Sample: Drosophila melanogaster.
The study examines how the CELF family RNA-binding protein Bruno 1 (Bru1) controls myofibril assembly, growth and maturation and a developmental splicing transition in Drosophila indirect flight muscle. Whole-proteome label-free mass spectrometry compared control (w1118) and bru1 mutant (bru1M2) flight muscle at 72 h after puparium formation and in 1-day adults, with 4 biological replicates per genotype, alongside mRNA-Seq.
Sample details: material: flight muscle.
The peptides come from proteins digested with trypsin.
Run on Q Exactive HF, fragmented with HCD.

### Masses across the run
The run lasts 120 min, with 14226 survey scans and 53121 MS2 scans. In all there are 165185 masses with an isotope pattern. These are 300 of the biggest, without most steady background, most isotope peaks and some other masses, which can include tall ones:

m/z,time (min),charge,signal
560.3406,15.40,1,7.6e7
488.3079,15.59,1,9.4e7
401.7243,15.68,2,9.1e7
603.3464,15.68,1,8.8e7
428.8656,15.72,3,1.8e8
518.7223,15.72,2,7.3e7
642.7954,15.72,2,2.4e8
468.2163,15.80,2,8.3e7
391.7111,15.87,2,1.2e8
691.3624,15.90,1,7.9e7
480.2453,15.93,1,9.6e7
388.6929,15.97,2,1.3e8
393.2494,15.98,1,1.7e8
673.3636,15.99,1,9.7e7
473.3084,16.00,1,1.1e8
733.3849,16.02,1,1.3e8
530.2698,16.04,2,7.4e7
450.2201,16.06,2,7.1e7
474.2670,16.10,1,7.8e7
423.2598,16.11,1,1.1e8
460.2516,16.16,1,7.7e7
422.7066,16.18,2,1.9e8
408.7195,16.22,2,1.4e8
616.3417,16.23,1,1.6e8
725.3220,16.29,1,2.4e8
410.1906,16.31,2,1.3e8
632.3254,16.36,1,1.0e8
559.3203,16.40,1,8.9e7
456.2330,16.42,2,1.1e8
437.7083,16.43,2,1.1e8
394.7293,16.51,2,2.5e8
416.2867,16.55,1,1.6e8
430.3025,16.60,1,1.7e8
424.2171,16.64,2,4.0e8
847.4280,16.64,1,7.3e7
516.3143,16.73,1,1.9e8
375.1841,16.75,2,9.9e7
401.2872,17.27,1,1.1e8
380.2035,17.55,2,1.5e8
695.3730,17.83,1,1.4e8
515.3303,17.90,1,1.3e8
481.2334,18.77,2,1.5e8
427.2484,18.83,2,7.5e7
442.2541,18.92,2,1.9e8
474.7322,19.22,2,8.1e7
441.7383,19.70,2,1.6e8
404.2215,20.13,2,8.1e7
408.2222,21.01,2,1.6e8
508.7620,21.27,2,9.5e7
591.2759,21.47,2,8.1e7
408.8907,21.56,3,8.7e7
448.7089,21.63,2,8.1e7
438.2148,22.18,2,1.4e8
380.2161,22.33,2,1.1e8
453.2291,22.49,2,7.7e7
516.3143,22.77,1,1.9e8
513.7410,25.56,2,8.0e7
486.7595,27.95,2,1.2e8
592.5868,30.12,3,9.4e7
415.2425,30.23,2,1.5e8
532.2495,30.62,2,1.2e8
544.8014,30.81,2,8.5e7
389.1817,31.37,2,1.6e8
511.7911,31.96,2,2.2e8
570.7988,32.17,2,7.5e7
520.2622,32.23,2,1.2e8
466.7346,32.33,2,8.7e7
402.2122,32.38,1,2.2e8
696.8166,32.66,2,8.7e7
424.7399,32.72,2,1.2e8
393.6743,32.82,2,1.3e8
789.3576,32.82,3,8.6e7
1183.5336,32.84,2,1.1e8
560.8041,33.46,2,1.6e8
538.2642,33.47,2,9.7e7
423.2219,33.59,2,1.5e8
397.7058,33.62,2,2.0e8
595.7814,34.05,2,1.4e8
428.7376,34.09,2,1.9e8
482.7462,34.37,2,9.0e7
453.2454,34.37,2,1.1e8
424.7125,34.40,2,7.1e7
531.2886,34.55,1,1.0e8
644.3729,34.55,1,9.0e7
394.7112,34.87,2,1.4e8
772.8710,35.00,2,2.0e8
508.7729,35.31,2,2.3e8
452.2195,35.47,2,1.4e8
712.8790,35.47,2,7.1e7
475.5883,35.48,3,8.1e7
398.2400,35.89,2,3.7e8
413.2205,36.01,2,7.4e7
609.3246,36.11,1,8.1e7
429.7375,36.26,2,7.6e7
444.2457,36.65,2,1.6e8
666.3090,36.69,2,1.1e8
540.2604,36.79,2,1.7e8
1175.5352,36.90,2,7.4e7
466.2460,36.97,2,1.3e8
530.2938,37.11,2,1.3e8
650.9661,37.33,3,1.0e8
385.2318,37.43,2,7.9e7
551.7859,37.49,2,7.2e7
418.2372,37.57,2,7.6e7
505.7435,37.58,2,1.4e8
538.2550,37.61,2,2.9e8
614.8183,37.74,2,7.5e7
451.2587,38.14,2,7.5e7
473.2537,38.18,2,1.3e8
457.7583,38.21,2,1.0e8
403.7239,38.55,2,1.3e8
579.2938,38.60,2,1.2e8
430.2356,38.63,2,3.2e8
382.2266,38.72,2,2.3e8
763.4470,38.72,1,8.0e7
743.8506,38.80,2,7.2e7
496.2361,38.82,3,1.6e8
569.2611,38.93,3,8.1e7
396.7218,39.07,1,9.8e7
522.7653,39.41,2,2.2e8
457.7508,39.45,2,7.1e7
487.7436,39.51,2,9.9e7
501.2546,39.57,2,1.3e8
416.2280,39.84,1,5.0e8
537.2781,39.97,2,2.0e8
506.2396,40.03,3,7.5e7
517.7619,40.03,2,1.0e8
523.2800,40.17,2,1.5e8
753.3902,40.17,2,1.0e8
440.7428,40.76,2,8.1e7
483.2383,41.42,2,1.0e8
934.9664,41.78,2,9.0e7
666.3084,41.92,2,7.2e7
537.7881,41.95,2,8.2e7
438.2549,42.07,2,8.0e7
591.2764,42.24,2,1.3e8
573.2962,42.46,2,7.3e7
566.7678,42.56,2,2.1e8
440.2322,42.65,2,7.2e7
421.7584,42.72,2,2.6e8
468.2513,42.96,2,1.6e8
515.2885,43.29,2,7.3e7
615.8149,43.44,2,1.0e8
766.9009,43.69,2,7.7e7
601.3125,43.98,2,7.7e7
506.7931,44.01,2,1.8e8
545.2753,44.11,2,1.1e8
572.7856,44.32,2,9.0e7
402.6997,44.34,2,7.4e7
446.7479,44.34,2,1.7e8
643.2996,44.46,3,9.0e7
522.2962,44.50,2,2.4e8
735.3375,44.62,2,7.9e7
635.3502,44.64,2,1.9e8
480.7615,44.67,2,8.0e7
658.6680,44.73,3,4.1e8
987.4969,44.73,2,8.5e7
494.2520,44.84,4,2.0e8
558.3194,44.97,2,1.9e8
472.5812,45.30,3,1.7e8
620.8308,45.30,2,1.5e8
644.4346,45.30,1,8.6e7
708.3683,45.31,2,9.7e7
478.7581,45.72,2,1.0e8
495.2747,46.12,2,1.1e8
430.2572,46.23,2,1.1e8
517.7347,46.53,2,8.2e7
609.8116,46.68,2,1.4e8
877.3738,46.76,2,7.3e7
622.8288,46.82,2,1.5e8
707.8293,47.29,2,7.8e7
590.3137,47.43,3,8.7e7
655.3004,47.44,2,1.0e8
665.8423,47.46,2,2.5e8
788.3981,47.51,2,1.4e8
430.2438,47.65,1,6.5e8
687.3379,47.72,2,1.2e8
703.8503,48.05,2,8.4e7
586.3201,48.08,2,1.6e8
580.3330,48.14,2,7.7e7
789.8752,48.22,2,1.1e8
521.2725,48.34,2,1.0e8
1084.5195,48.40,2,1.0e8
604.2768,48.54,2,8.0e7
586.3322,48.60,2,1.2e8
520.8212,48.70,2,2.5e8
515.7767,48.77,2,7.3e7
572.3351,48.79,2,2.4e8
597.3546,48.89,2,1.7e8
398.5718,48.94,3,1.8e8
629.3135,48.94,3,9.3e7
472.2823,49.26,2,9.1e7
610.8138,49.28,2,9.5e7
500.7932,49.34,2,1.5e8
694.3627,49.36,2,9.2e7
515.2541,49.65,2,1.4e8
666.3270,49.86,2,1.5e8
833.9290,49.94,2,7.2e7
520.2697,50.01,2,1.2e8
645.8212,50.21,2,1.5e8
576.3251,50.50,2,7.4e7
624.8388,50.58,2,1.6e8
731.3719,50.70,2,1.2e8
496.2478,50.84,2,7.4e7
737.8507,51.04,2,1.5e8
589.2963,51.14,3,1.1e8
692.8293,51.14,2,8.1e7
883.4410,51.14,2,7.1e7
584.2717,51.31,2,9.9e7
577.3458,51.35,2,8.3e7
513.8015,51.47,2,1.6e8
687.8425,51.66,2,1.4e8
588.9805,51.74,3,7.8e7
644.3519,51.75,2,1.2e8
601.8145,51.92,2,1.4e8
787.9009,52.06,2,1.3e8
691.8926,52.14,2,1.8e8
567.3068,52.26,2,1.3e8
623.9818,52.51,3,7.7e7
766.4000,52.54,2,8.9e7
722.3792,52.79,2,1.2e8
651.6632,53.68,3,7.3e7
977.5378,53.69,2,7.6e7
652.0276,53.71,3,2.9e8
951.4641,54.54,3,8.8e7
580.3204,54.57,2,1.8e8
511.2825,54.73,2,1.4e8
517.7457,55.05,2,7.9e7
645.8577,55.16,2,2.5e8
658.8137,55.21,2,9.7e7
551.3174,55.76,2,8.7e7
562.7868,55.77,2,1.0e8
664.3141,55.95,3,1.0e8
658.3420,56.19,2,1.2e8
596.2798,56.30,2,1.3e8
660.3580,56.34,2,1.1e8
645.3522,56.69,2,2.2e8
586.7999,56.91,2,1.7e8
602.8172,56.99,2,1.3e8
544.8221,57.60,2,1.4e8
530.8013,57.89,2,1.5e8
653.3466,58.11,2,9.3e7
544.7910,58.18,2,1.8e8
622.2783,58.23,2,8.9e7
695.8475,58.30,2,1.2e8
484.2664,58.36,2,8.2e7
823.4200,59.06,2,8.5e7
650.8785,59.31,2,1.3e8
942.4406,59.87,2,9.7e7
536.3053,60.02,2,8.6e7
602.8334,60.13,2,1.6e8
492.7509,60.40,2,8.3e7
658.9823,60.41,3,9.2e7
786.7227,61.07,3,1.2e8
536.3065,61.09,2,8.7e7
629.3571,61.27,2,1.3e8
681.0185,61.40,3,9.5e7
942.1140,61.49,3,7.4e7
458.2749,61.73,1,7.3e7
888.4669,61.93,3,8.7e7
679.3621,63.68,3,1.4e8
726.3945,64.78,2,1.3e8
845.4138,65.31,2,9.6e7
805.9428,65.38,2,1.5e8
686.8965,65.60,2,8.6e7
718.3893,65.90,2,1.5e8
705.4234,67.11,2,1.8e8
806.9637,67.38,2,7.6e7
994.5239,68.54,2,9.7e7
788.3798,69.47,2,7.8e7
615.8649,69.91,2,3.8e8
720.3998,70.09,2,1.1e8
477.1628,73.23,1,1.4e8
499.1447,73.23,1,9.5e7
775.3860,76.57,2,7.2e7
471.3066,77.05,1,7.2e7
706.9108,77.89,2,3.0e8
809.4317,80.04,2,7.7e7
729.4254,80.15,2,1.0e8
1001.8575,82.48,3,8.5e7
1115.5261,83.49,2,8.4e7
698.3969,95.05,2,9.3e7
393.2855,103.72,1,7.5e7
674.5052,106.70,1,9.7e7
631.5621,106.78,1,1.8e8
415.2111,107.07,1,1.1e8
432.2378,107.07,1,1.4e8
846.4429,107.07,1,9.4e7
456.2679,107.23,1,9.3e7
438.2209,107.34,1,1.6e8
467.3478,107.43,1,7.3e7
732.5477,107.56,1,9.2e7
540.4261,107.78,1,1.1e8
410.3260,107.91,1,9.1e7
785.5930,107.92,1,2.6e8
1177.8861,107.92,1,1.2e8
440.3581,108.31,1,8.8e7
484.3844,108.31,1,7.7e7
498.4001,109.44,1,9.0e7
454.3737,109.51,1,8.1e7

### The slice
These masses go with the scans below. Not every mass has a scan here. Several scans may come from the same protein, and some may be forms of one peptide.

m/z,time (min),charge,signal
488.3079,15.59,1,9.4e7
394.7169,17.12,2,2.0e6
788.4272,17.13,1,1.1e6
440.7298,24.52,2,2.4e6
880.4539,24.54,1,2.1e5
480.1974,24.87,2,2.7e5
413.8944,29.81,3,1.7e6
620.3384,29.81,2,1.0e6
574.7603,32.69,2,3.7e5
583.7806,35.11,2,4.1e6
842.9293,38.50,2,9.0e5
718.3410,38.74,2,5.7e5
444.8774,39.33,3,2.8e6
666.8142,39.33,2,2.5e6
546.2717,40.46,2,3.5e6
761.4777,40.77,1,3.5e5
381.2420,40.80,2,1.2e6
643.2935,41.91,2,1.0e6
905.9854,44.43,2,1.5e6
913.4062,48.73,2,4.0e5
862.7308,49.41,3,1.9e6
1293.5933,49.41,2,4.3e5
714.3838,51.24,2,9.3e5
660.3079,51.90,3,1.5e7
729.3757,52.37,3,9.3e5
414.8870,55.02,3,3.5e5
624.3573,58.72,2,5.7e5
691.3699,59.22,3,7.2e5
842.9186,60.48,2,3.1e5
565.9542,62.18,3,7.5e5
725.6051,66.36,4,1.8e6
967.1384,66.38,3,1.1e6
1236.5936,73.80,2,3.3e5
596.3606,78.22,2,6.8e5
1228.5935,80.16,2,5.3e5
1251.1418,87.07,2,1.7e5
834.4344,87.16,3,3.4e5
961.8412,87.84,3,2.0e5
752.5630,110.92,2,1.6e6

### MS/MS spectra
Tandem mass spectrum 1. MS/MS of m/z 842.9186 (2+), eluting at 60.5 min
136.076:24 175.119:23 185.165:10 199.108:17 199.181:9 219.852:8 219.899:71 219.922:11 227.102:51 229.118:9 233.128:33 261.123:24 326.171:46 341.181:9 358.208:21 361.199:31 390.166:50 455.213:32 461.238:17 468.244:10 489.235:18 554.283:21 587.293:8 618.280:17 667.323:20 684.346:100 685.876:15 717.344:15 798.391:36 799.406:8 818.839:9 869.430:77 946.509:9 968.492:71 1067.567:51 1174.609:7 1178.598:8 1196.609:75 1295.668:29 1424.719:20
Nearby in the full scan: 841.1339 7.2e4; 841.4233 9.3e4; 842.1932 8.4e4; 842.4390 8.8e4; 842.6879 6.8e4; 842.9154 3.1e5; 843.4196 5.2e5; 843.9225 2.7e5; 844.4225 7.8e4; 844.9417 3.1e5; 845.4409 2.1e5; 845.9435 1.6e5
Annotated peaks:
175.119	y1
361.199	y2
587.293	y4
684.346	y5
798.391	y6
869.430	y7
968.492	y8
1067.567	y9
1196.609	y10
1295.668	y11
1424.719	y12
261.123	b2
390.166	b3
489.235	b4
618.280	b5
717.344	b6
667.323	y5-NH3
1178.598	y10-H2O
233.128	a2
461.238	a4
199.108	int. PE-CO
227.102	int. PE
229.118	int. EV
326.171	int. PEV
455.213	int. PEVE
554.283	int. PEVEV
136.076	immonium Y
Hits:
#1 YPEVEVVANPPEWR [0.99]

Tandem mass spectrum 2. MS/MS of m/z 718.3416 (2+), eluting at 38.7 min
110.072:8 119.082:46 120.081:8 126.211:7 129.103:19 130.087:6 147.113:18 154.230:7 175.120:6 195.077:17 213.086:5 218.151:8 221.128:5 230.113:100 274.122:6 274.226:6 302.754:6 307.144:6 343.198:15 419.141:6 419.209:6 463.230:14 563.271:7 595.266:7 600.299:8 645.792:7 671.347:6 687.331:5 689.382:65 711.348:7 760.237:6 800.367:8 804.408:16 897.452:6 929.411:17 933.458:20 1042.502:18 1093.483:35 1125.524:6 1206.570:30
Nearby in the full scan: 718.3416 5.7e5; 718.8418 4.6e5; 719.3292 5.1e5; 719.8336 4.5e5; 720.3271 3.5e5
Annotated peaks:
147.113	y1
218.151	y2
689.382	y7
804.408	y8
933.458	y9
1093.483	y10
1206.570	y11
230.113	b2
343.198	b3
129.103	y1-H2O
130.087	y1-NH3
595.266	y11-NH3²⁺
213.086	b2-NH3
274.122	int. LC[Carbamidomethyl]
Hits:
#1 TQLC[Carbamidomethyl]EDPSSTVAK [0.99]

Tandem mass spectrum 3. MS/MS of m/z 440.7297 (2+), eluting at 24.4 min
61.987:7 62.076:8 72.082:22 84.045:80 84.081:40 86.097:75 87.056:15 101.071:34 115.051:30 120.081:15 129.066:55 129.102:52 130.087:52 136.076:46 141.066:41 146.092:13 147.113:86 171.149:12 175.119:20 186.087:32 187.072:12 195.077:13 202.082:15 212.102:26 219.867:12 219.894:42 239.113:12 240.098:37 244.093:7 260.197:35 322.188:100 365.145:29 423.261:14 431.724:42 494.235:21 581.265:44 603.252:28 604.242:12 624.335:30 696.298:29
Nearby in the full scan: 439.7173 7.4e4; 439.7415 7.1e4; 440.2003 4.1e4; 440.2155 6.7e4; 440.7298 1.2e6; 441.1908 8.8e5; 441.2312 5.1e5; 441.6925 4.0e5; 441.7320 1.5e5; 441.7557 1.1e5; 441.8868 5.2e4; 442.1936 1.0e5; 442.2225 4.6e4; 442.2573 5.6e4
Annotated peaks:
147.113	y1
260.197	y2
423.261	y3
624.335	y5
129.102	y1-H2O
130.087	y1-NH3
239.113	b2-H2O
240.098	b2-NH3
603.252	b5-H2O
604.242	b5-NH3
101.071	a1
431.724	p-H2O²⁺
365.145	int. SNY
84.045	immonium Q-NH3
84.081	immonium K-NH3
86.097	immonium L/I
87.056	immonium N
136.076	immonium Y
Hits:
#1 QQSNYLK [0.99]

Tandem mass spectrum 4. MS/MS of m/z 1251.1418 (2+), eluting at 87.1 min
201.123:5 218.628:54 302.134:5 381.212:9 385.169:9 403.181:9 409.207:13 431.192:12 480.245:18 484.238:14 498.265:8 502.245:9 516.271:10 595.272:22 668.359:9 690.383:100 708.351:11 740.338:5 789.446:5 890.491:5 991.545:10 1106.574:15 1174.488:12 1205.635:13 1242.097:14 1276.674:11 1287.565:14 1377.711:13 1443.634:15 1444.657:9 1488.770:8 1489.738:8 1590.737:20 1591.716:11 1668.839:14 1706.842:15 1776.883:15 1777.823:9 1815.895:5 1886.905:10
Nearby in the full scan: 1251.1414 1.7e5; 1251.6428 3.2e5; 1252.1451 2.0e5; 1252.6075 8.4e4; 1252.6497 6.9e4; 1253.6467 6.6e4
Annotated peaks:
690.383	y6
789.446	y7
890.491	y8
991.545	y9
1106.574	y10
1205.635	y11
1276.674	y12
1377.711	y13
1668.839	y15
1815.895	y16
201.123	b2
403.181	b4
502.245	b5
1488.770	y14-NH3
385.169	b4-H2O
484.238	b5-H2O
668.359	b7-H2O
302.134	int. VSD
431.192	int. PFDA
Hits:
#1 TVSDVIAFYQTAVDTTVPFDALK [0.99]

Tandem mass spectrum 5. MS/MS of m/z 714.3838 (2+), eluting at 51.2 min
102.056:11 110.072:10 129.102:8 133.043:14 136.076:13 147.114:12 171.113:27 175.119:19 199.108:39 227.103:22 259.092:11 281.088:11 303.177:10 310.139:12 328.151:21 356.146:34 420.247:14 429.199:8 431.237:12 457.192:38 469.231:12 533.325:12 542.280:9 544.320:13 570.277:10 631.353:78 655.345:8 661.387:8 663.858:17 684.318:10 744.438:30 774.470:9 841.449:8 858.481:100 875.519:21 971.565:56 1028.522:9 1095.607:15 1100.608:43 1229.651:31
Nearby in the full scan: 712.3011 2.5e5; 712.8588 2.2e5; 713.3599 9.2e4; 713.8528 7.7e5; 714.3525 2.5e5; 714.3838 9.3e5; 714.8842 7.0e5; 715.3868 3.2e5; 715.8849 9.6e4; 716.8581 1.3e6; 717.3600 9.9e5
Annotated peaks:
175.119	y1
303.177	y2
431.237	y3
544.320	y4
631.353	y5
744.438	y6
858.481	y7
971.565	y8
1100.608	y9
1229.651	y10
663.858	y11²⁺
199.108	b2
328.151	b3
457.192	b4
570.277	b5
684.318	b6
841.449	y7-NH3
655.345	y11-NH3²⁺
310.139	b3-H2O
171.113	a2
429.199	a4
542.280	a5
227.103	int. PE
259.092	int. EE
356.146	int. PEE
469.231	int. PEEI
102.056	immonium E
Hits:
#1 TPEEINISLQQR [0.90]

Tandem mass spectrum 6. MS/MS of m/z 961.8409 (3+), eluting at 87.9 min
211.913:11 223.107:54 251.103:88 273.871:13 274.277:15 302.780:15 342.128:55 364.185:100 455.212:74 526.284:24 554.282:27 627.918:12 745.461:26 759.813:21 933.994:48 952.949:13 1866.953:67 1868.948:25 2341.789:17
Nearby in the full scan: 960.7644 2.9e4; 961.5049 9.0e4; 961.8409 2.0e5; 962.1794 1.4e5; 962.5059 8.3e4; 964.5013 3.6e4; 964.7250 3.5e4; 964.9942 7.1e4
Annotated peaks:
745.461	y7
933.994	y17²⁺
251.103	b2
364.185	b3
223.107	a2
342.128	int. PED
455.212	int. PEDL
554.282	int. PEDLV
Hits:
#1 SYIVPEDLVPMVQDVVDTHPGLAFLK picked at isotope +1 [0.60]
#2 something else [0.40]

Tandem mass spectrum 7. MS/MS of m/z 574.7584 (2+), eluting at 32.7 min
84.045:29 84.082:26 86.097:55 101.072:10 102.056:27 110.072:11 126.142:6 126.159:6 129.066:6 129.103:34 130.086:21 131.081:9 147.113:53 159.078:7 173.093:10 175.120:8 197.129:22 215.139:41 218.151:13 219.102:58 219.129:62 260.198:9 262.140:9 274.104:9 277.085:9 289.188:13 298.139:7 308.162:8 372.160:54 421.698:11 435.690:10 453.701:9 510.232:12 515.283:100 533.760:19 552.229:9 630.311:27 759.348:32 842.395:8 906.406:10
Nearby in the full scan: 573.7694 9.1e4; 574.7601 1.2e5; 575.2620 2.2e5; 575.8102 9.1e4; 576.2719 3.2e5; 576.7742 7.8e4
Annotated peaks:
147.113	y1
218.151	y2
289.188	y3
515.283	y5
630.311	y6
759.348	y7
453.701	y8²⁺
129.103	y1-H2O
130.086	y1-NH3
842.395	y8-CH4SO
421.698	y8-CH4SO²⁺
372.160	b3-H2O
102.056	a1
215.139	a2
277.085	int. M[Oxidation]E
298.139	int. PEA
84.045	immonium E-H2O
84.082	immonium K-NH3
86.097	immonium L/I
Hits:
#1 ELM[Oxidation]EDPEAAK [0.99]

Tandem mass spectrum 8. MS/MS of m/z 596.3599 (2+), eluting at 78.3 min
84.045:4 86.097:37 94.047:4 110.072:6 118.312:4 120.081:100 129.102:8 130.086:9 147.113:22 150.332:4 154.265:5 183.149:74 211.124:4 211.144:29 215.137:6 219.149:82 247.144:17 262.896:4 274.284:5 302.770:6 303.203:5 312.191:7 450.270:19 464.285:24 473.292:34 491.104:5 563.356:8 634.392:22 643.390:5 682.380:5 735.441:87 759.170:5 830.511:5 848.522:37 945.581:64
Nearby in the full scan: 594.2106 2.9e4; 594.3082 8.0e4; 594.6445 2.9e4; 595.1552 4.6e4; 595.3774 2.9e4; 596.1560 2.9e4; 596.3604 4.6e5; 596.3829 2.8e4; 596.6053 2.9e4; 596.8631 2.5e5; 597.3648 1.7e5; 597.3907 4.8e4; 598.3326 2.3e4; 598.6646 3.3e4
Annotated peaks:
147.113	y1
303.203	y3
450.270	y4
563.356	y5
634.392	y6
735.441	y7
848.522	y8
945.581	y9
473.292	y9²⁺
247.144	b2
129.102	y1-H2O
130.086	y1-NH3
830.511	y8-H2O
464.285	y9-H2O²⁺
219.149	a2
183.149	int. PL-CO
211.144	int. PL
215.137	int. LT
312.191	int. PLT
86.097	immonium L/I
120.081	immonium F
Hits:
#1 VFPLTALFGVK [0.99]

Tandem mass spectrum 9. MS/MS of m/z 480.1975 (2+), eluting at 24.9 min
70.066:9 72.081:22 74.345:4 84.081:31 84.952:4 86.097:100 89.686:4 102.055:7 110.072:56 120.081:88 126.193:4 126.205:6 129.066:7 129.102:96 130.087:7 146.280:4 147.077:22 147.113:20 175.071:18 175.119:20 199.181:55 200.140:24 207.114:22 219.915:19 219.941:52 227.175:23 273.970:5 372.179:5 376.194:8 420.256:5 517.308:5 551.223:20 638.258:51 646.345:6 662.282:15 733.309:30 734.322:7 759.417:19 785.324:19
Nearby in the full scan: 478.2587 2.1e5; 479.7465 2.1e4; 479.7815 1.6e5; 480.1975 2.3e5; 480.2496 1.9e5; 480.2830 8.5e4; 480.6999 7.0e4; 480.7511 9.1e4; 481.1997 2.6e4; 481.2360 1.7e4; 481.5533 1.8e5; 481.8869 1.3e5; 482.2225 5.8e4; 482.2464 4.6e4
Annotated peaks:
175.119	y1
551.223	y4
638.258	y5
785.324	y6
175.071	b2
147.077	a2
120.081	immonium F
Hits:
#1 SSFSC[Carbamidomethyl]TDR [0.98]

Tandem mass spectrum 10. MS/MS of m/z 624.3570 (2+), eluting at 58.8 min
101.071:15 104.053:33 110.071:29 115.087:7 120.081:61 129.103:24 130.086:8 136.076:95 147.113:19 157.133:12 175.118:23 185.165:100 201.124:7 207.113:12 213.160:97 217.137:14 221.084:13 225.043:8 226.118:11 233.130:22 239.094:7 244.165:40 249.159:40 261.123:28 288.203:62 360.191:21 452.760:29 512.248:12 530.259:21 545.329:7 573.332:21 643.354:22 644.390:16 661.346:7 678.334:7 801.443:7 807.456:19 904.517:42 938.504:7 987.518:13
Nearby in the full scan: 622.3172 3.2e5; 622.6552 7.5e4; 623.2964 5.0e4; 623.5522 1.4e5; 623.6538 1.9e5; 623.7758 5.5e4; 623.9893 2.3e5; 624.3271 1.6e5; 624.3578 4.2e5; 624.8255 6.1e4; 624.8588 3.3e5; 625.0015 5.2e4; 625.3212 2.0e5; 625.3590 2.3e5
Annotated peaks:
147.113	y1
244.165	y2
545.329	y5
807.456	y7
904.517	y8
452.760	y8²⁺
213.160	b2
129.103	y1-H2O
130.086	y1-NH3
185.165	a2
233.130	int. PY-CO
261.123	int. PY
360.191	int. PYV
104.053	immonium M
136.076	immonium Y
Hits:
#1 VLMPYVSTIPK [0.99]

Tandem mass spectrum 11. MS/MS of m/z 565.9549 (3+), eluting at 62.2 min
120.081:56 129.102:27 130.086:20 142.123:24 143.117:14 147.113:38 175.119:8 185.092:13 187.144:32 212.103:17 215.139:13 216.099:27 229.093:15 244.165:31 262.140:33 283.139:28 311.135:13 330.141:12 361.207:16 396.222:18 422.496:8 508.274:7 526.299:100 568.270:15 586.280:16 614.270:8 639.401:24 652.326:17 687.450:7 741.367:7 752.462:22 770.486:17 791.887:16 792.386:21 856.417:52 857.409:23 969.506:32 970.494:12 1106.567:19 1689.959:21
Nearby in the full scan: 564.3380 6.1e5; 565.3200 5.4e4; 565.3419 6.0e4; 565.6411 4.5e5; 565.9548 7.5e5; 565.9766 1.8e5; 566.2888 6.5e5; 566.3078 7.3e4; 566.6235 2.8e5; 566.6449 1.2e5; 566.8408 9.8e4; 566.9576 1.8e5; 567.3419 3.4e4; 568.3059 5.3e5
Annotated peaks:
147.113	y1
262.140	y2
361.207	y3
508.274	y4
652.326	y6
856.417	y8
969.506	y9
1106.567	y10
741.367	y13²⁺
791.887	y14²⁺
215.139	b2
129.102	y1-H2O
130.086	y1-NH3
586.280	b11-NH3²⁺
187.144	a2
216.099	int. TN
229.093	int. NN
330.141	int. TNN
120.081	immonium F
792.386	y14²⁺ M+1
Hits:
#1 ITNNFHLGFGSFVDK [0.99]

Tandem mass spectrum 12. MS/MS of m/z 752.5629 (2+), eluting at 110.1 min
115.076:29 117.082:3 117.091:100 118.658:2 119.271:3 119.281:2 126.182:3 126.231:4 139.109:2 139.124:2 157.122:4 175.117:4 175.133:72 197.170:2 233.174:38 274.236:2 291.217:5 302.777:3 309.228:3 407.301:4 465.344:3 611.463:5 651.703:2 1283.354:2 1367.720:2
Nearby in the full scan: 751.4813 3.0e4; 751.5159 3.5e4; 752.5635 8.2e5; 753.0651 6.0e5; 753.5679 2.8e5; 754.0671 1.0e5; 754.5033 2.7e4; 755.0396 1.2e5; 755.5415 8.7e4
Annotated peaks: nothing assigned
Hits: no confident match

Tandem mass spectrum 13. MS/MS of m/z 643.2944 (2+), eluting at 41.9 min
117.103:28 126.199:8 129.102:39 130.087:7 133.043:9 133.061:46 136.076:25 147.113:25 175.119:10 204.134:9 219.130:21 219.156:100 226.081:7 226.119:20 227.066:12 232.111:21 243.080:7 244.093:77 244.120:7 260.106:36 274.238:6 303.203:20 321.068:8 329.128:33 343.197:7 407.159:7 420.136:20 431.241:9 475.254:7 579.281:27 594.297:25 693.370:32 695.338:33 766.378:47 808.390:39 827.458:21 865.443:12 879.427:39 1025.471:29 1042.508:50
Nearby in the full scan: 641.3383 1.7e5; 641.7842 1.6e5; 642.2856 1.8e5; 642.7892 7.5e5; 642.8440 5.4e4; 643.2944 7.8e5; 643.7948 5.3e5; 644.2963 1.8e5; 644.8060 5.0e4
Annotated peaks:
175.119	y1
431.241	y3
594.297	y4
693.370	y5
808.390	y6
879.427	y7
1042.508	y8
244.093	b2
407.159	b3
1025.471	y8-NH3
226.081	b2-H2O
227.066	b2-NH3
136.076	immonium Y
Hits:
#1 DQYADVYQQR [0.99]

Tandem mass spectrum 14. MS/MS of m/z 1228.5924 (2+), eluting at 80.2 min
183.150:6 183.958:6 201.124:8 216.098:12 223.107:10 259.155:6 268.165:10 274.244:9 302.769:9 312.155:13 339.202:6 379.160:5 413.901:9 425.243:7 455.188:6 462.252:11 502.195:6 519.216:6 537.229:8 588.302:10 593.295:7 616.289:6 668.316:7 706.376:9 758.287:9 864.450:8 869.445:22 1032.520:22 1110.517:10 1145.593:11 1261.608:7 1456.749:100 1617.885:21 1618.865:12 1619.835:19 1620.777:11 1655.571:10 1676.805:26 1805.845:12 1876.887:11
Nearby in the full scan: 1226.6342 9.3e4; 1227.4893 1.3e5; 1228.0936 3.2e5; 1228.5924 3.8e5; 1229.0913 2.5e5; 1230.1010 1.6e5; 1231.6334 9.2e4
Annotated peaks:
462.252	y4
593.295	y5
706.376	y6
869.445	y7
1032.520	y8
1145.593	y9
1456.749	y12
1676.805	y14
1805.845	y15
1876.887	y16
201.124	b2
216.098	int. SQ
312.155	int. PVD
379.160	int. YSQ
588.302	int. PVDLY
Hits:
#1 ISYSQAEGYPVDLYYLMDLSK picked at isotope +1 [0.99]

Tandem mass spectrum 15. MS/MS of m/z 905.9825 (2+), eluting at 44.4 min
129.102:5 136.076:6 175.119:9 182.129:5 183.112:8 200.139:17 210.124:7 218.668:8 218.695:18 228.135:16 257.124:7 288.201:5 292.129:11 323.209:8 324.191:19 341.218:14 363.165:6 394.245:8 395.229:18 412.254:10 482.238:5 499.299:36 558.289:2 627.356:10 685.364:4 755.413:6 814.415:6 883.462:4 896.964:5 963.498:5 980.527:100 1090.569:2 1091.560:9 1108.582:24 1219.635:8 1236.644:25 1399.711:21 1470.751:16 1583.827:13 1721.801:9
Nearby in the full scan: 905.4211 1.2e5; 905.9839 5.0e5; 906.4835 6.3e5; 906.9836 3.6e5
Annotated peaks:
175.119	y1
499.299	y4
627.356	y5
755.413	y6
883.462	y7
980.527	y8
1108.582	y9
1236.644	y10
1399.711	y11
1470.751	y12
1583.827	y13
228.135	b2
341.218	b3
412.254	b4
963.498	y8-NH3
1091.560	y9-NH3
1219.635	y10-NH3
210.124	b2-H2O
323.209	b3-H2O
324.191	b3-NH3
394.245	b4-H2O
395.229	b4-NH3
558.289	b5-NH3
685.364	b6-H2O
814.415	b7-NH3
200.139	a2
896.964	p-H2O²⁺
257.124	int. QQ
292.129	int. YQ
363.165	int. AYQ
482.238	int. QQPQ
136.076	immonium Y
Hits:
#1 QVLAYQQPQQQPQVR [0.99]

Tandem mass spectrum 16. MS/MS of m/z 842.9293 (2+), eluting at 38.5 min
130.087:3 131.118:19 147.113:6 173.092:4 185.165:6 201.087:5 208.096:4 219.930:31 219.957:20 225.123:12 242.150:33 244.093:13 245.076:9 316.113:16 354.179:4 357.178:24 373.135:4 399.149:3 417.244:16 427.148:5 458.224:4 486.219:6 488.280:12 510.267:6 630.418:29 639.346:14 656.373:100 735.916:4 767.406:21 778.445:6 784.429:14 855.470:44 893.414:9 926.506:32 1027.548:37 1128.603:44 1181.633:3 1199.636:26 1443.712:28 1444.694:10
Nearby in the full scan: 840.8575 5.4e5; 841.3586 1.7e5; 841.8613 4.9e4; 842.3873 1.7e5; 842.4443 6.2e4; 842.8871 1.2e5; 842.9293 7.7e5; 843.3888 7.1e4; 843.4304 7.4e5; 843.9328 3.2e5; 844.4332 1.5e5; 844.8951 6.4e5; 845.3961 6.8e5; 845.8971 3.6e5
Annotated peaks:
147.113	y1
417.244	y4
488.280	y5
656.373	y7
784.429	y8
855.470	y9
926.506	y10
1027.548	y11
1128.603	y12
1199.636	y13
1443.712	y15
242.150	b2
357.178	b3
486.219	b4
130.087	y1-NH3
639.346	y7-NH3
767.406	y8-NH3
1181.633	y13-H2O
225.123	b2-NH3
458.224	a4
173.092	int. AT
201.087	int. EA
244.093	int. QD
245.076	int. DE
316.113	int. DEA
354.179	int. PAAN
373.135	int. QDE
510.267	int. PAANGV
Hits:
#1 LQDEATTAAQPAANGVK [0.99]

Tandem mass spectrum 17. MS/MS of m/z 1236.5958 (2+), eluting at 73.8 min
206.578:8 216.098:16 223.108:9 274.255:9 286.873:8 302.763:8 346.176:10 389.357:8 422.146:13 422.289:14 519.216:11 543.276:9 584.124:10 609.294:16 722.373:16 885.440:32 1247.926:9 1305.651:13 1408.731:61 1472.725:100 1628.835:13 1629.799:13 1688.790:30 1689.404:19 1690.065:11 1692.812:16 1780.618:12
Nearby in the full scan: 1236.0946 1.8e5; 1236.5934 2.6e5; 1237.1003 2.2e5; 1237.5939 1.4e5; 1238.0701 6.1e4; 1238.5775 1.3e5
Annotated peaks:
609.294	y5
722.373	y6
885.440	y7
1472.725	y12
1692.812	y14
1408.731	y12-CH4SO
346.176	b3-H2O
Hits:
#1 ISYSQAEGYPVDLYYLM[Oxidation]DLSK picked at isotope +1 [0.90]

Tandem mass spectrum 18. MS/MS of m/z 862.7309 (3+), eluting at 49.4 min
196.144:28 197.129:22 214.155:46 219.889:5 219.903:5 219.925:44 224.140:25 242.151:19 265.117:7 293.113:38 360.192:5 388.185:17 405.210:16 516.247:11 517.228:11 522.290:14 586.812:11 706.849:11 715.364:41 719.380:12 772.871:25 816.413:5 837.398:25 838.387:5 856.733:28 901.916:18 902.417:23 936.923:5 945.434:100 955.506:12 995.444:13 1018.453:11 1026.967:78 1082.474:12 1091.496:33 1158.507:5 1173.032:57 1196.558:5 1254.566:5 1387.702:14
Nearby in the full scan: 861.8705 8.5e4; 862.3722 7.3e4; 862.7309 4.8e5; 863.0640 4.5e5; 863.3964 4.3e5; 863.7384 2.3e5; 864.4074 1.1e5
Annotated peaks:
360.192	y3
719.380	y6
522.290	y9²⁺
586.812	y10²⁺
715.364	y12²⁺
772.871	y13²⁺
837.398	y14²⁺
901.916	y15²⁺
945.434	y16²⁺
1026.967	y17²⁺
1091.496	y18²⁺
1173.032	y19²⁺
242.151	b2
405.210	b3
955.506	y8-NH3
706.849	y12-NH3²⁺
936.923	y16-NH3²⁺
1018.453	y17-NH3²⁺
1082.474	y18-H2O²⁺
224.140	b2-H2O
388.185	b3-NH3
516.247	b4-H2O
517.228	b4-NH3
214.155	a2
856.733	p-H2O³⁺
197.129	int. PV
265.117	int. YE-CO
293.113	int. YE
902.417	y15²⁺ M+1
Hits:
#1 QLYEYSEEDQEEAPRPVYANR [0.99]

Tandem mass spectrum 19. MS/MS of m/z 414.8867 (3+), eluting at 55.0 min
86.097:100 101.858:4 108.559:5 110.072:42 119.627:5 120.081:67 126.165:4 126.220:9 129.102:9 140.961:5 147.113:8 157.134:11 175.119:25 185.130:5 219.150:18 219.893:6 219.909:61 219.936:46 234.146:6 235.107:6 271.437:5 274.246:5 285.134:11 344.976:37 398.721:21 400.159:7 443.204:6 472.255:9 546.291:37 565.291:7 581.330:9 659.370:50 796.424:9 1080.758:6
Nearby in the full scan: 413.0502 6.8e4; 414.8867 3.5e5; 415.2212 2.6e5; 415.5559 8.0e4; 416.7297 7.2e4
Annotated peaks:
175.119	y1
546.291	y4
659.370	y5
796.424	y6
398.721	y6²⁺
472.255	y7²⁺
565.291	y9²⁺
185.130	b2
157.134	a2
285.134	int. FH
86.097	immonium L/I
110.072	immonium H
120.081	immonium F
Hits:
#1 LADFHIELER [0.99]

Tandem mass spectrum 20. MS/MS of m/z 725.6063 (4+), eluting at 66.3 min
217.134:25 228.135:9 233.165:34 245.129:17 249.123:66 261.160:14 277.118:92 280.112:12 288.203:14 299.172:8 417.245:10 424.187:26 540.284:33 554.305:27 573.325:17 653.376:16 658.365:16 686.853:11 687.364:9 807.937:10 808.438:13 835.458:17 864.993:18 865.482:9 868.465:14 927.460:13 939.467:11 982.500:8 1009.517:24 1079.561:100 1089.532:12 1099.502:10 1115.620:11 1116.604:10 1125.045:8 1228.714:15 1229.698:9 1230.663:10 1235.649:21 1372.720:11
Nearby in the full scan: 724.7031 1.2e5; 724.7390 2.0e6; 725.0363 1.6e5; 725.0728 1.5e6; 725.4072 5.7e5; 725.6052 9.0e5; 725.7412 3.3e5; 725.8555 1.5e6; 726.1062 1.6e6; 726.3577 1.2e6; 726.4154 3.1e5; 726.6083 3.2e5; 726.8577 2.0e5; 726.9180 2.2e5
Annotated peaks:
288.203	y2
417.245	y3
554.305	y4
653.376	y5
868.465	y7
982.500	y8
1079.561	y9
540.284	y9²⁺
1235.649	y11
1372.720	y12
686.853	y12²⁺
1009.517	y17²⁺
1089.532	y18²⁺
1125.045	y19²⁺
277.118	b2
424.187	b3
927.460	y16-NH3²⁺
249.123	a2
228.135	int. LN
233.165	int. FL-CO
261.160	int. FL
299.172	int. LNA
Hits:
#1 FEFLNAC[Carbamidomethyl]FQELQHGVPNSQVHELR [0.99]

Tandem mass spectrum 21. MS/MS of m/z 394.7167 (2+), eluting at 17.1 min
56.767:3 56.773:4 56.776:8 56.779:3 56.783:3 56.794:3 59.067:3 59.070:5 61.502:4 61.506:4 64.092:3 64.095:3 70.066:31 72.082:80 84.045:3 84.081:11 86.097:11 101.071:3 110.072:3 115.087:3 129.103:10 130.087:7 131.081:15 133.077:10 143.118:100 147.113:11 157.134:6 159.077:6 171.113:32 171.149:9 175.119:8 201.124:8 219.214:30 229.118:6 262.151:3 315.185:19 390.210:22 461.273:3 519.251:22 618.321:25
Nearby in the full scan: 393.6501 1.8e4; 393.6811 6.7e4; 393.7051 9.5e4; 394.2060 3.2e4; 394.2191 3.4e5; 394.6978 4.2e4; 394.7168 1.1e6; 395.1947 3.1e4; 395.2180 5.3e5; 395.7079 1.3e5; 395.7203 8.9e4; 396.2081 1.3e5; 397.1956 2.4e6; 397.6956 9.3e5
Annotated peaks:
175.119	y1
262.151	y2
390.210	y3
519.251	y4
618.321	y5
171.113	b2
143.118	a2
201.124	int. VE-CO
229.118	int. VE
72.082	immonium V
84.045	immonium E-H2O
101.071	immonium Q
Hits:
#1 AVVEQSR [0.98]

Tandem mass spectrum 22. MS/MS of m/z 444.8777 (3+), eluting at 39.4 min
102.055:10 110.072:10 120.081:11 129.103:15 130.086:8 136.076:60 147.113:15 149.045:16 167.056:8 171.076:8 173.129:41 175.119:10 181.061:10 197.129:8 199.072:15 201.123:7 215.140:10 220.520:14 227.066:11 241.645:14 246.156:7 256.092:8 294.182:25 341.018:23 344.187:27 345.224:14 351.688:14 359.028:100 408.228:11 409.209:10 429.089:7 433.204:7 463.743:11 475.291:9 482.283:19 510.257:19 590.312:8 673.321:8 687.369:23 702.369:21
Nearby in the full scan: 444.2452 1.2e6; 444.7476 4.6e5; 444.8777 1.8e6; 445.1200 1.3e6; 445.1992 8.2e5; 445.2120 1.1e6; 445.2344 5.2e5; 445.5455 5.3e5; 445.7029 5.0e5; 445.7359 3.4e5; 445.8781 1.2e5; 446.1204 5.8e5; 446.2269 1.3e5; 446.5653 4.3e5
Annotated peaks:
175.119	y1
246.156	y2
345.224	y3
482.283	y4
241.645	y4²⁺
702.369	y6
351.688	y6²⁺
408.228	y7²⁺
463.743	y8-H2O²⁺
227.066	b2-H2O
102.055	a1
110.072	immonium H
136.076	immonium Y
Hits:
#1 EDGSELGYHVAR [0.99]

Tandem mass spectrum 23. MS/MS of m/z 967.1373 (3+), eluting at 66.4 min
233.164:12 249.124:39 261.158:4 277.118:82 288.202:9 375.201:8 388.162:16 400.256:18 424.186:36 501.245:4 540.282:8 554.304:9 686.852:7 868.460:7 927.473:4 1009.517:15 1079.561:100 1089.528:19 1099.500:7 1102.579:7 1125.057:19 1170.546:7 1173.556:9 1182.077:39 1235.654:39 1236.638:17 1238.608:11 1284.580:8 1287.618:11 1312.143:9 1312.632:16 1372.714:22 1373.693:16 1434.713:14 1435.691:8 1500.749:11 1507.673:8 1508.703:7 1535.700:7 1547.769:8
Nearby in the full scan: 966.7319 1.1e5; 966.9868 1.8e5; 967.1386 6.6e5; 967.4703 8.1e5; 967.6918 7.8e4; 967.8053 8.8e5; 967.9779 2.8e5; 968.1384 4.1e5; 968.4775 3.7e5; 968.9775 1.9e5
Same neutral mass as scan 20, at another charge and at about the same time. Shared peaks include that scan's y9, y9²⁺, y11, y12, y12²⁺, y17²⁺, y18²⁺ and y19²⁺.
Annotated peaks:
288.202	y2
554.304	y4
868.460	y7
1079.561	y9
540.282	y9²⁺
1235.654	y11
1372.714	y12
686.852	y12²⁺
1500.749	y13
1009.517	y17²⁺
1089.528	y18²⁺
1125.057	y19²⁺
1182.077	y20²⁺
1238.608	y21²⁺
1312.143	y22²⁺
277.118	b2
424.186	b3
1173.556	b20²⁺
927.473	y16-NH3²⁺
249.124	a2
233.164	int. FL-CO
261.158	int. FL
375.201	int. FLN
Hits:
#1 FEFLNAC[Carbamidomethyl]FQELQHGVPNSQVHELR [0.99]

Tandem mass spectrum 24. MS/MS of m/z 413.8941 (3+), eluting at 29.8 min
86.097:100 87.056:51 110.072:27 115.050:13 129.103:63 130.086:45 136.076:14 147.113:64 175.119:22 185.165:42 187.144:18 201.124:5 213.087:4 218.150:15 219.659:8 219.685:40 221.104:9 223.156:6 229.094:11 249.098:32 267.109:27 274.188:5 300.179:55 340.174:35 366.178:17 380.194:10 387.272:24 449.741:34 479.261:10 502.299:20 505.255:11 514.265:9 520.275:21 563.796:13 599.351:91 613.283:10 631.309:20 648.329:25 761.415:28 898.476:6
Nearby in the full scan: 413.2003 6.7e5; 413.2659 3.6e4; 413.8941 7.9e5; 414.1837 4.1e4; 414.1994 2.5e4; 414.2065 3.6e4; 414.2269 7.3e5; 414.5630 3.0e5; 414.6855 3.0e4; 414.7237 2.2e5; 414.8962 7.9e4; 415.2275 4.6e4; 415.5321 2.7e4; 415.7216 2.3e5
Annotated peaks:
147.113	y1
218.150	y2
520.275	y6
648.329	y7
761.415	y8
898.476	y9
449.741	y9²⁺
514.265	y10²⁺
563.796	y11²⁺
479.261	b4
129.103	y1-H2O
130.086	y1-NH3
201.124	y2-NH3
631.309	y7-NH3
505.255	y10-H2O²⁺
185.165	a2
249.098	int. EH-H2O
267.109	int. EH
366.178	int. VEH
380.194	int. EHI
86.097	immonium L/I
110.072	immonium H
Hits:
#1 LVEHIQGSSAAK [0.99]

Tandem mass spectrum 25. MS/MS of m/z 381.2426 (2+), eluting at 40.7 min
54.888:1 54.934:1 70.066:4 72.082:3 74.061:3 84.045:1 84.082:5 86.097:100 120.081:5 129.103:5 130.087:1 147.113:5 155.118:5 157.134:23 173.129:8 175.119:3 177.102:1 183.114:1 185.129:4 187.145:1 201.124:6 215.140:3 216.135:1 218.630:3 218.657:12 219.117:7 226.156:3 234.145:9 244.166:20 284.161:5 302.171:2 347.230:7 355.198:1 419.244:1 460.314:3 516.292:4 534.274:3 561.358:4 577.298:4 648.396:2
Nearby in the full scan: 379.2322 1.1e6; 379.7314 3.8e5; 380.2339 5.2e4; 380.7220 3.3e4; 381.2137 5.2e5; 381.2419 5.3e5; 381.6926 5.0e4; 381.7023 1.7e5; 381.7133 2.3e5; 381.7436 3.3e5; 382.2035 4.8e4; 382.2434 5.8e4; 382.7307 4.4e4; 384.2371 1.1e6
Annotated peaks:
147.113	y1
234.145	y2
347.230	y3
460.314	y4
561.358	y5
648.396	y6
201.124	b2
302.171	b3
129.103	y1-H2O
130.087	y1-NH3
216.135	y2-H2O
183.114	b2-H2O
284.161	b3-H2O
173.129	a2
187.145	int. TL-CO
215.140	int. TL
74.061	immonium T
84.082	immonium K-NH3
86.097	immonium L/I
Hits:
#1 LSTLLSK [0.99]

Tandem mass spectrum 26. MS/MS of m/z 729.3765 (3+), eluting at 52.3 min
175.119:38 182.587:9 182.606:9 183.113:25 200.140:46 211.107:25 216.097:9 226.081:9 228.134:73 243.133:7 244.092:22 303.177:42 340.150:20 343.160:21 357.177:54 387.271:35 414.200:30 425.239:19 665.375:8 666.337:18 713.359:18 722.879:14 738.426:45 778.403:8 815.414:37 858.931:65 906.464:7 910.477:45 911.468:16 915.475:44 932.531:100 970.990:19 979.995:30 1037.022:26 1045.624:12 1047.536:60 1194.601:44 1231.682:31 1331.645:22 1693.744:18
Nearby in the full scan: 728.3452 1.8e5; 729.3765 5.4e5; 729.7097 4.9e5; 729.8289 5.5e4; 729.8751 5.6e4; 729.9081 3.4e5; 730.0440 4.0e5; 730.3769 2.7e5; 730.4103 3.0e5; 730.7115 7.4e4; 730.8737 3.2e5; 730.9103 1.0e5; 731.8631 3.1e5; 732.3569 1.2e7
Annotated peaks:
175.119	y1
387.271	y3
738.426	y6
910.477	y8
1047.536	y9
1194.601	y10
666.337	y11²⁺
722.879	y12²⁺
815.414	y14²⁺
858.931	y15²⁺
915.475	y16²⁺
979.995	y17²⁺
1037.022	y18²⁺
228.134	b2
357.177	b3
906.464	y16-H2O²⁺
970.990	y17-H2O²⁺
211.107	b2-NH3
340.150	b3-NH3
200.140	a2
216.097	int. NE-CO
226.081	int. NE-H2O
243.133	int. EL
244.092	int. NE
Hits:
#1 INELSGQIHFHGDHVDVLR [0.99]

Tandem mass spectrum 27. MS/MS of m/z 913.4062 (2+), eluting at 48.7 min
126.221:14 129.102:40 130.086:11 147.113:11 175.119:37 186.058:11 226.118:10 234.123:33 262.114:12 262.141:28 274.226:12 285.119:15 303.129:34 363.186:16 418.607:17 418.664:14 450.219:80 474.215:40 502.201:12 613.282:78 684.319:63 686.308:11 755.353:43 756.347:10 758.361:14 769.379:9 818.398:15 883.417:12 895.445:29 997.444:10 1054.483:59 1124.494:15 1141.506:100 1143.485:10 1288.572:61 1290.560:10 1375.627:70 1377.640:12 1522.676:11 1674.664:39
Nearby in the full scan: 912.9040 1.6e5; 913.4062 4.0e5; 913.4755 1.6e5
Annotated peaks: nothing assigned
Hits: none found

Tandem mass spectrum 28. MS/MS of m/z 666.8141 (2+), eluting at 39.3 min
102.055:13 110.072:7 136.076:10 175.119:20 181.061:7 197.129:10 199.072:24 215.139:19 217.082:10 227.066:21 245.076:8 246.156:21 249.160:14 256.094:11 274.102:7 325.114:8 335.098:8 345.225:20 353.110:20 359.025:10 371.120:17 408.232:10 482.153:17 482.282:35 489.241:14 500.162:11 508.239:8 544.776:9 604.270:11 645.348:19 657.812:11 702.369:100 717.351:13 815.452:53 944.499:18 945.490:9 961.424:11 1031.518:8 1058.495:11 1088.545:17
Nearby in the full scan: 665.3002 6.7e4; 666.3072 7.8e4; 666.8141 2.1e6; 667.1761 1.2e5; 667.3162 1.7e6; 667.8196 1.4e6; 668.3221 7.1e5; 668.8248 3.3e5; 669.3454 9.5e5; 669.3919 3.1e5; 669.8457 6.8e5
The same neutral mass as scan 22, at another charge and at about the same time. Recurring here: scan 22's y1, y2, y3, y4, y6 and y7²⁺.
Annotated peaks:
175.119	y1
246.156	y2
345.225	y3
482.282	y4
645.348	y5
702.369	y6
815.452	y7
408.232	y7²⁺
944.499	y8
1031.518	y9
1088.545	y10
544.776	y10²⁺
245.076	b2
227.066	b2-H2O
371.120	b4-H2O
500.162	b5-H2O
102.055	a1
217.082	a2
274.102	a3
657.812	p-H2O²⁺
110.072	immonium H
136.076	immonium Y
Hits:
#1 EDGSELGYHVAR [0.99]

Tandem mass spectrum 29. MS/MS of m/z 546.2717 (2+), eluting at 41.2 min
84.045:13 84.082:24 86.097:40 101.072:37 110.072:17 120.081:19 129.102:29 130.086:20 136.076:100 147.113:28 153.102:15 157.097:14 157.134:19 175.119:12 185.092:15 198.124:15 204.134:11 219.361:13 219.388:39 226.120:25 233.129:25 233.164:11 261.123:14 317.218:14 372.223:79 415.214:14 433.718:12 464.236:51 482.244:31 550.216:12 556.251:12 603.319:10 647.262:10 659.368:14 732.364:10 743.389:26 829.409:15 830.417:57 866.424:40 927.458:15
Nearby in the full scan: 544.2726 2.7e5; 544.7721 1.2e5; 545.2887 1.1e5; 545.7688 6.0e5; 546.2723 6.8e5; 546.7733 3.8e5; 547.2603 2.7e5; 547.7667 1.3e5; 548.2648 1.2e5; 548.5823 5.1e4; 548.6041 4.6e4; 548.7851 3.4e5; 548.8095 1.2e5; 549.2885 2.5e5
Annotated peaks:
147.113	y1
372.223	y3
743.389	y6
830.417	y7
927.458	y8
464.236	y8²⁺
261.123	b2
129.102	y1-H2O
130.086	y1-NH3
233.129	a2
157.097	int. PS-CO
185.092	int. PS
198.124	int. QP-CO
226.120	int. QP
556.251	int. PSGWQ
84.045	immonium Q-NH3
84.082	immonium K-NH3
101.072	immonium Q
136.076	immonium Y
Hits:
#1 YPSGWQPQK picked at isotope +1 [0.99]

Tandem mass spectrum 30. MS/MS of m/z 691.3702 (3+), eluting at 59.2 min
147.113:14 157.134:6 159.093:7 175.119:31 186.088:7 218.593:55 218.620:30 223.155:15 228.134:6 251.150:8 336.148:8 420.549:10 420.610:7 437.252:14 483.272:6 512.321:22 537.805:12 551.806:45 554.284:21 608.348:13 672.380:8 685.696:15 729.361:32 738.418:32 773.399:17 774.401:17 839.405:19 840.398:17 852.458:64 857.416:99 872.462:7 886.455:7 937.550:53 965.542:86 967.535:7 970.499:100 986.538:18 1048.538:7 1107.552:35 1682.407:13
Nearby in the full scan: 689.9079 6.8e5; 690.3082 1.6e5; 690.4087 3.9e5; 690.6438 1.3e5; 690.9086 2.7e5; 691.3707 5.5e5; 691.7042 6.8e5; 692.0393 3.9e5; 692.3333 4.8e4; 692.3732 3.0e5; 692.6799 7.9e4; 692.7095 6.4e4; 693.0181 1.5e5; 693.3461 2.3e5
Annotated peaks:
175.119	y1
437.252	y3
729.361	y5
857.416	y6
970.499	y7
1107.552	y8
554.284	y8²⁺
512.321	b4
738.418	b6
852.458	b7
965.542	b8
483.272	b8²⁺
551.806	b9²⁺
608.348	b10²⁺
672.380	b11²⁺
839.405	y6-H2O
840.398	y6-NH3
937.550	a8
685.696	p-NH3³⁺
223.155	int. LH-CO
228.134	int. NL
251.150	int. LH
Hits:
#1 RIELPENLHIQYEYVR [0.99]

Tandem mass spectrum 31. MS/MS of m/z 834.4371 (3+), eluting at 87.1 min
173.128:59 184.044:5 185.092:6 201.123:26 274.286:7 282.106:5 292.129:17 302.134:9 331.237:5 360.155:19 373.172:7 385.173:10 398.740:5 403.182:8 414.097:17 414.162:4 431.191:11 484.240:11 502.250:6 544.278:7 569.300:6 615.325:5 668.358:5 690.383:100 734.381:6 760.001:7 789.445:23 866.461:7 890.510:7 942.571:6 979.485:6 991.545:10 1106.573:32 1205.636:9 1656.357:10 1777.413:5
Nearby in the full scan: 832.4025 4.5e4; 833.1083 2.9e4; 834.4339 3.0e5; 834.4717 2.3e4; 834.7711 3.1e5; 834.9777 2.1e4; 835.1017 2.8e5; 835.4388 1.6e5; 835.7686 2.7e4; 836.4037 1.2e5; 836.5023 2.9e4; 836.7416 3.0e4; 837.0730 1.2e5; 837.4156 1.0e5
The same neutral mass as scan 4, in a different charge state and at about the same time. The peaks in common include scan 4's b4, b5, y6, y7, y8, y9, y10 and y11.
Annotated peaks:
331.237	y3
690.383	y6
789.445	y7
890.510	y8
991.545	y9
1106.573	y10
1205.636	y11
201.123	b2
403.182	b4
502.250	b5
615.325	b6
385.173	b4-H2O
484.240	b5-H2O
668.358	b7-H2O
173.128	a2
292.129	int. YQ
302.134	int. VSD
360.155	int. PFD
431.191	int. PFDA
544.278	int. PFDAL
Hits:
#1 TVSDVIAFYQTAVDTTVPFDALK [0.90]

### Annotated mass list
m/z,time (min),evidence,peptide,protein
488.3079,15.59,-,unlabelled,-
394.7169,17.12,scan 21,AVVEQSR,mRpL49
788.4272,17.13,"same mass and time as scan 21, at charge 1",AVVEQSR,mRpL49
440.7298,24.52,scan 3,QQSNYLK,LD06965p (Q8T0F0)
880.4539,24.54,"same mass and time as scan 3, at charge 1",QQSNYLK,LD06965p (Q8T0F0)
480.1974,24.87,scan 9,SSFSC[Carbamidomethyl]TDR,LD06965p (Q8T0F0)
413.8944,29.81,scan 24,LVEHIQGSSAAK,mys
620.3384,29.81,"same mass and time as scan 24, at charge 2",LVEHIQGSSAAK,mys
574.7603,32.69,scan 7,ELM[Oxidation]EDPEAAK,qkr58E-2
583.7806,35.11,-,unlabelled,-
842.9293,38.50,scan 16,LQDEATTAAQPAANGVK,Novel acetylcholine receptor chaperone (Q8T0T9)
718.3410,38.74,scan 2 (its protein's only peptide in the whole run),TQLC[Carbamidomethyl]EDPSSTVAK,SD04017p (Q7K1M4) (rests on one peptide)
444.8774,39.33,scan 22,EDGSELGYHVAR,mRpL49
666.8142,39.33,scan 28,EDGSELGYHVAR,mRpL49
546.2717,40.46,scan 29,YPSGWQPQK picked at isotope +1,mRpL49
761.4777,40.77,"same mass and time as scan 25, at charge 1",LSTLLSK,LD06965p (Q8T0F0)
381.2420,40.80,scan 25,LSTLLSK,LD06965p (Q8T0F0)
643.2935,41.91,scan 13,DQYADVYQQR,qkr58E-2
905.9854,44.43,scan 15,QVLAYQQPQQQPQVR,LD06965p (Q8T0F0)
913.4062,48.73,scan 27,unlabelled,-
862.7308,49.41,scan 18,QLYEYSEEDQEEAPRPVYANR,LD06965p (Q8T0F0)
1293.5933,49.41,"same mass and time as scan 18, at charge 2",QLYEYSEEDQEEAPRPVYANR,LD06965p (Q8T0F0)
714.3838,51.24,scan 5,TPEEINISLQQR,LD06965p (Q8T0F0)
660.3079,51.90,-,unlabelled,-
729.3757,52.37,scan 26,INELSGQIHFHGDHVDVLR,mRpL49
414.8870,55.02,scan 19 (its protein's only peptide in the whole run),LADFHIELER,Rpn12R (rests on one peptide)
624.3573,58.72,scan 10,VLMPYVSTIPK,mys
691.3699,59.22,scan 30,RIELPENLHIQYEYVR,mRpL50
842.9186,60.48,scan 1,YPEVEVVANPPEWR,mRpL49
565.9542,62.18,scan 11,ITNNFHLGFGSFVDK,mys
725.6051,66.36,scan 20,FEFLNAC[Carbamidomethyl]FQELQHGVPNSQVHELR,mRpL50
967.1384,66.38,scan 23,FEFLNAC[Carbamidomethyl]FQELQHGVPNSQVHELR,mRpL50
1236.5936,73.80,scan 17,ISYSQAEGYPVDLYYLM[Oxidation]DLSK picked at isotope +1,mys
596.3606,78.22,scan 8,VFPLTALFGVK,Novel acetylcholine receptor chaperone (Q8T0T9)
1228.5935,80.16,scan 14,ISYSQAEGYPVDLYYLMDLSK picked at isotope +1,mys
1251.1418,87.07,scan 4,TVSDVIAFYQTAVDTTVPFDALK,mRpL50
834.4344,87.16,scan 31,TVSDVIAFYQTAVDTTVPFDALK,mRpL50
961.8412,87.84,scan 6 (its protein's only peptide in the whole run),SYIVPEDLVPMVQDVVDTHPGLAFLK picked at isotope +1 (uncertain),"PR72, if the peptide is right (rests on one peptide)"
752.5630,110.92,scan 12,unlabelled,-

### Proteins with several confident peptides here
- Scans 1, 21, 22, 26, 28 and 29: 5 peptides of Large ribosomal subunit protein mL49 (mRpL49, Q9VYI3). These scans cover residues 46-59, 79-99, 138-144 and 153-171 of its 179 residues.
- Scans 3, 5, 9, 15, 18 and 25: 6 peptides of LD06965p (CG8192, Q8T0F0). These scans cover residues 80-100, 104-110, 136-150, 280-294 and 397-408 of its 431 residues.
- Scans 4, 20, 23, 30 and 31: 3 peptides of Large ribosomal subunit protein mL50 (mRpL50, Q9V3E3). These scans cover residues 86-148 of its 189 residues.
- Scans 7 and 13: 2 peptides of Quaking related 58E-2, isoform A (qkr58E-2, Q9W254). These scans cover residues 115-124 and 241-250 of its 416 residues.
- Scans 8 and 16: 2 peptides of Novel acetylcholine receptor chaperone (BEST:CK00246, Q8T0T9). These scans cover residues 51-61 and 142-158 of its 160 residues.
- Scans 10, 11, 14, 17 and 24: 4 peptides of Integrin beta-PS (mys, P11584). These scans cover residues 175-195, 218-243 and 389-400 of its 846 residues.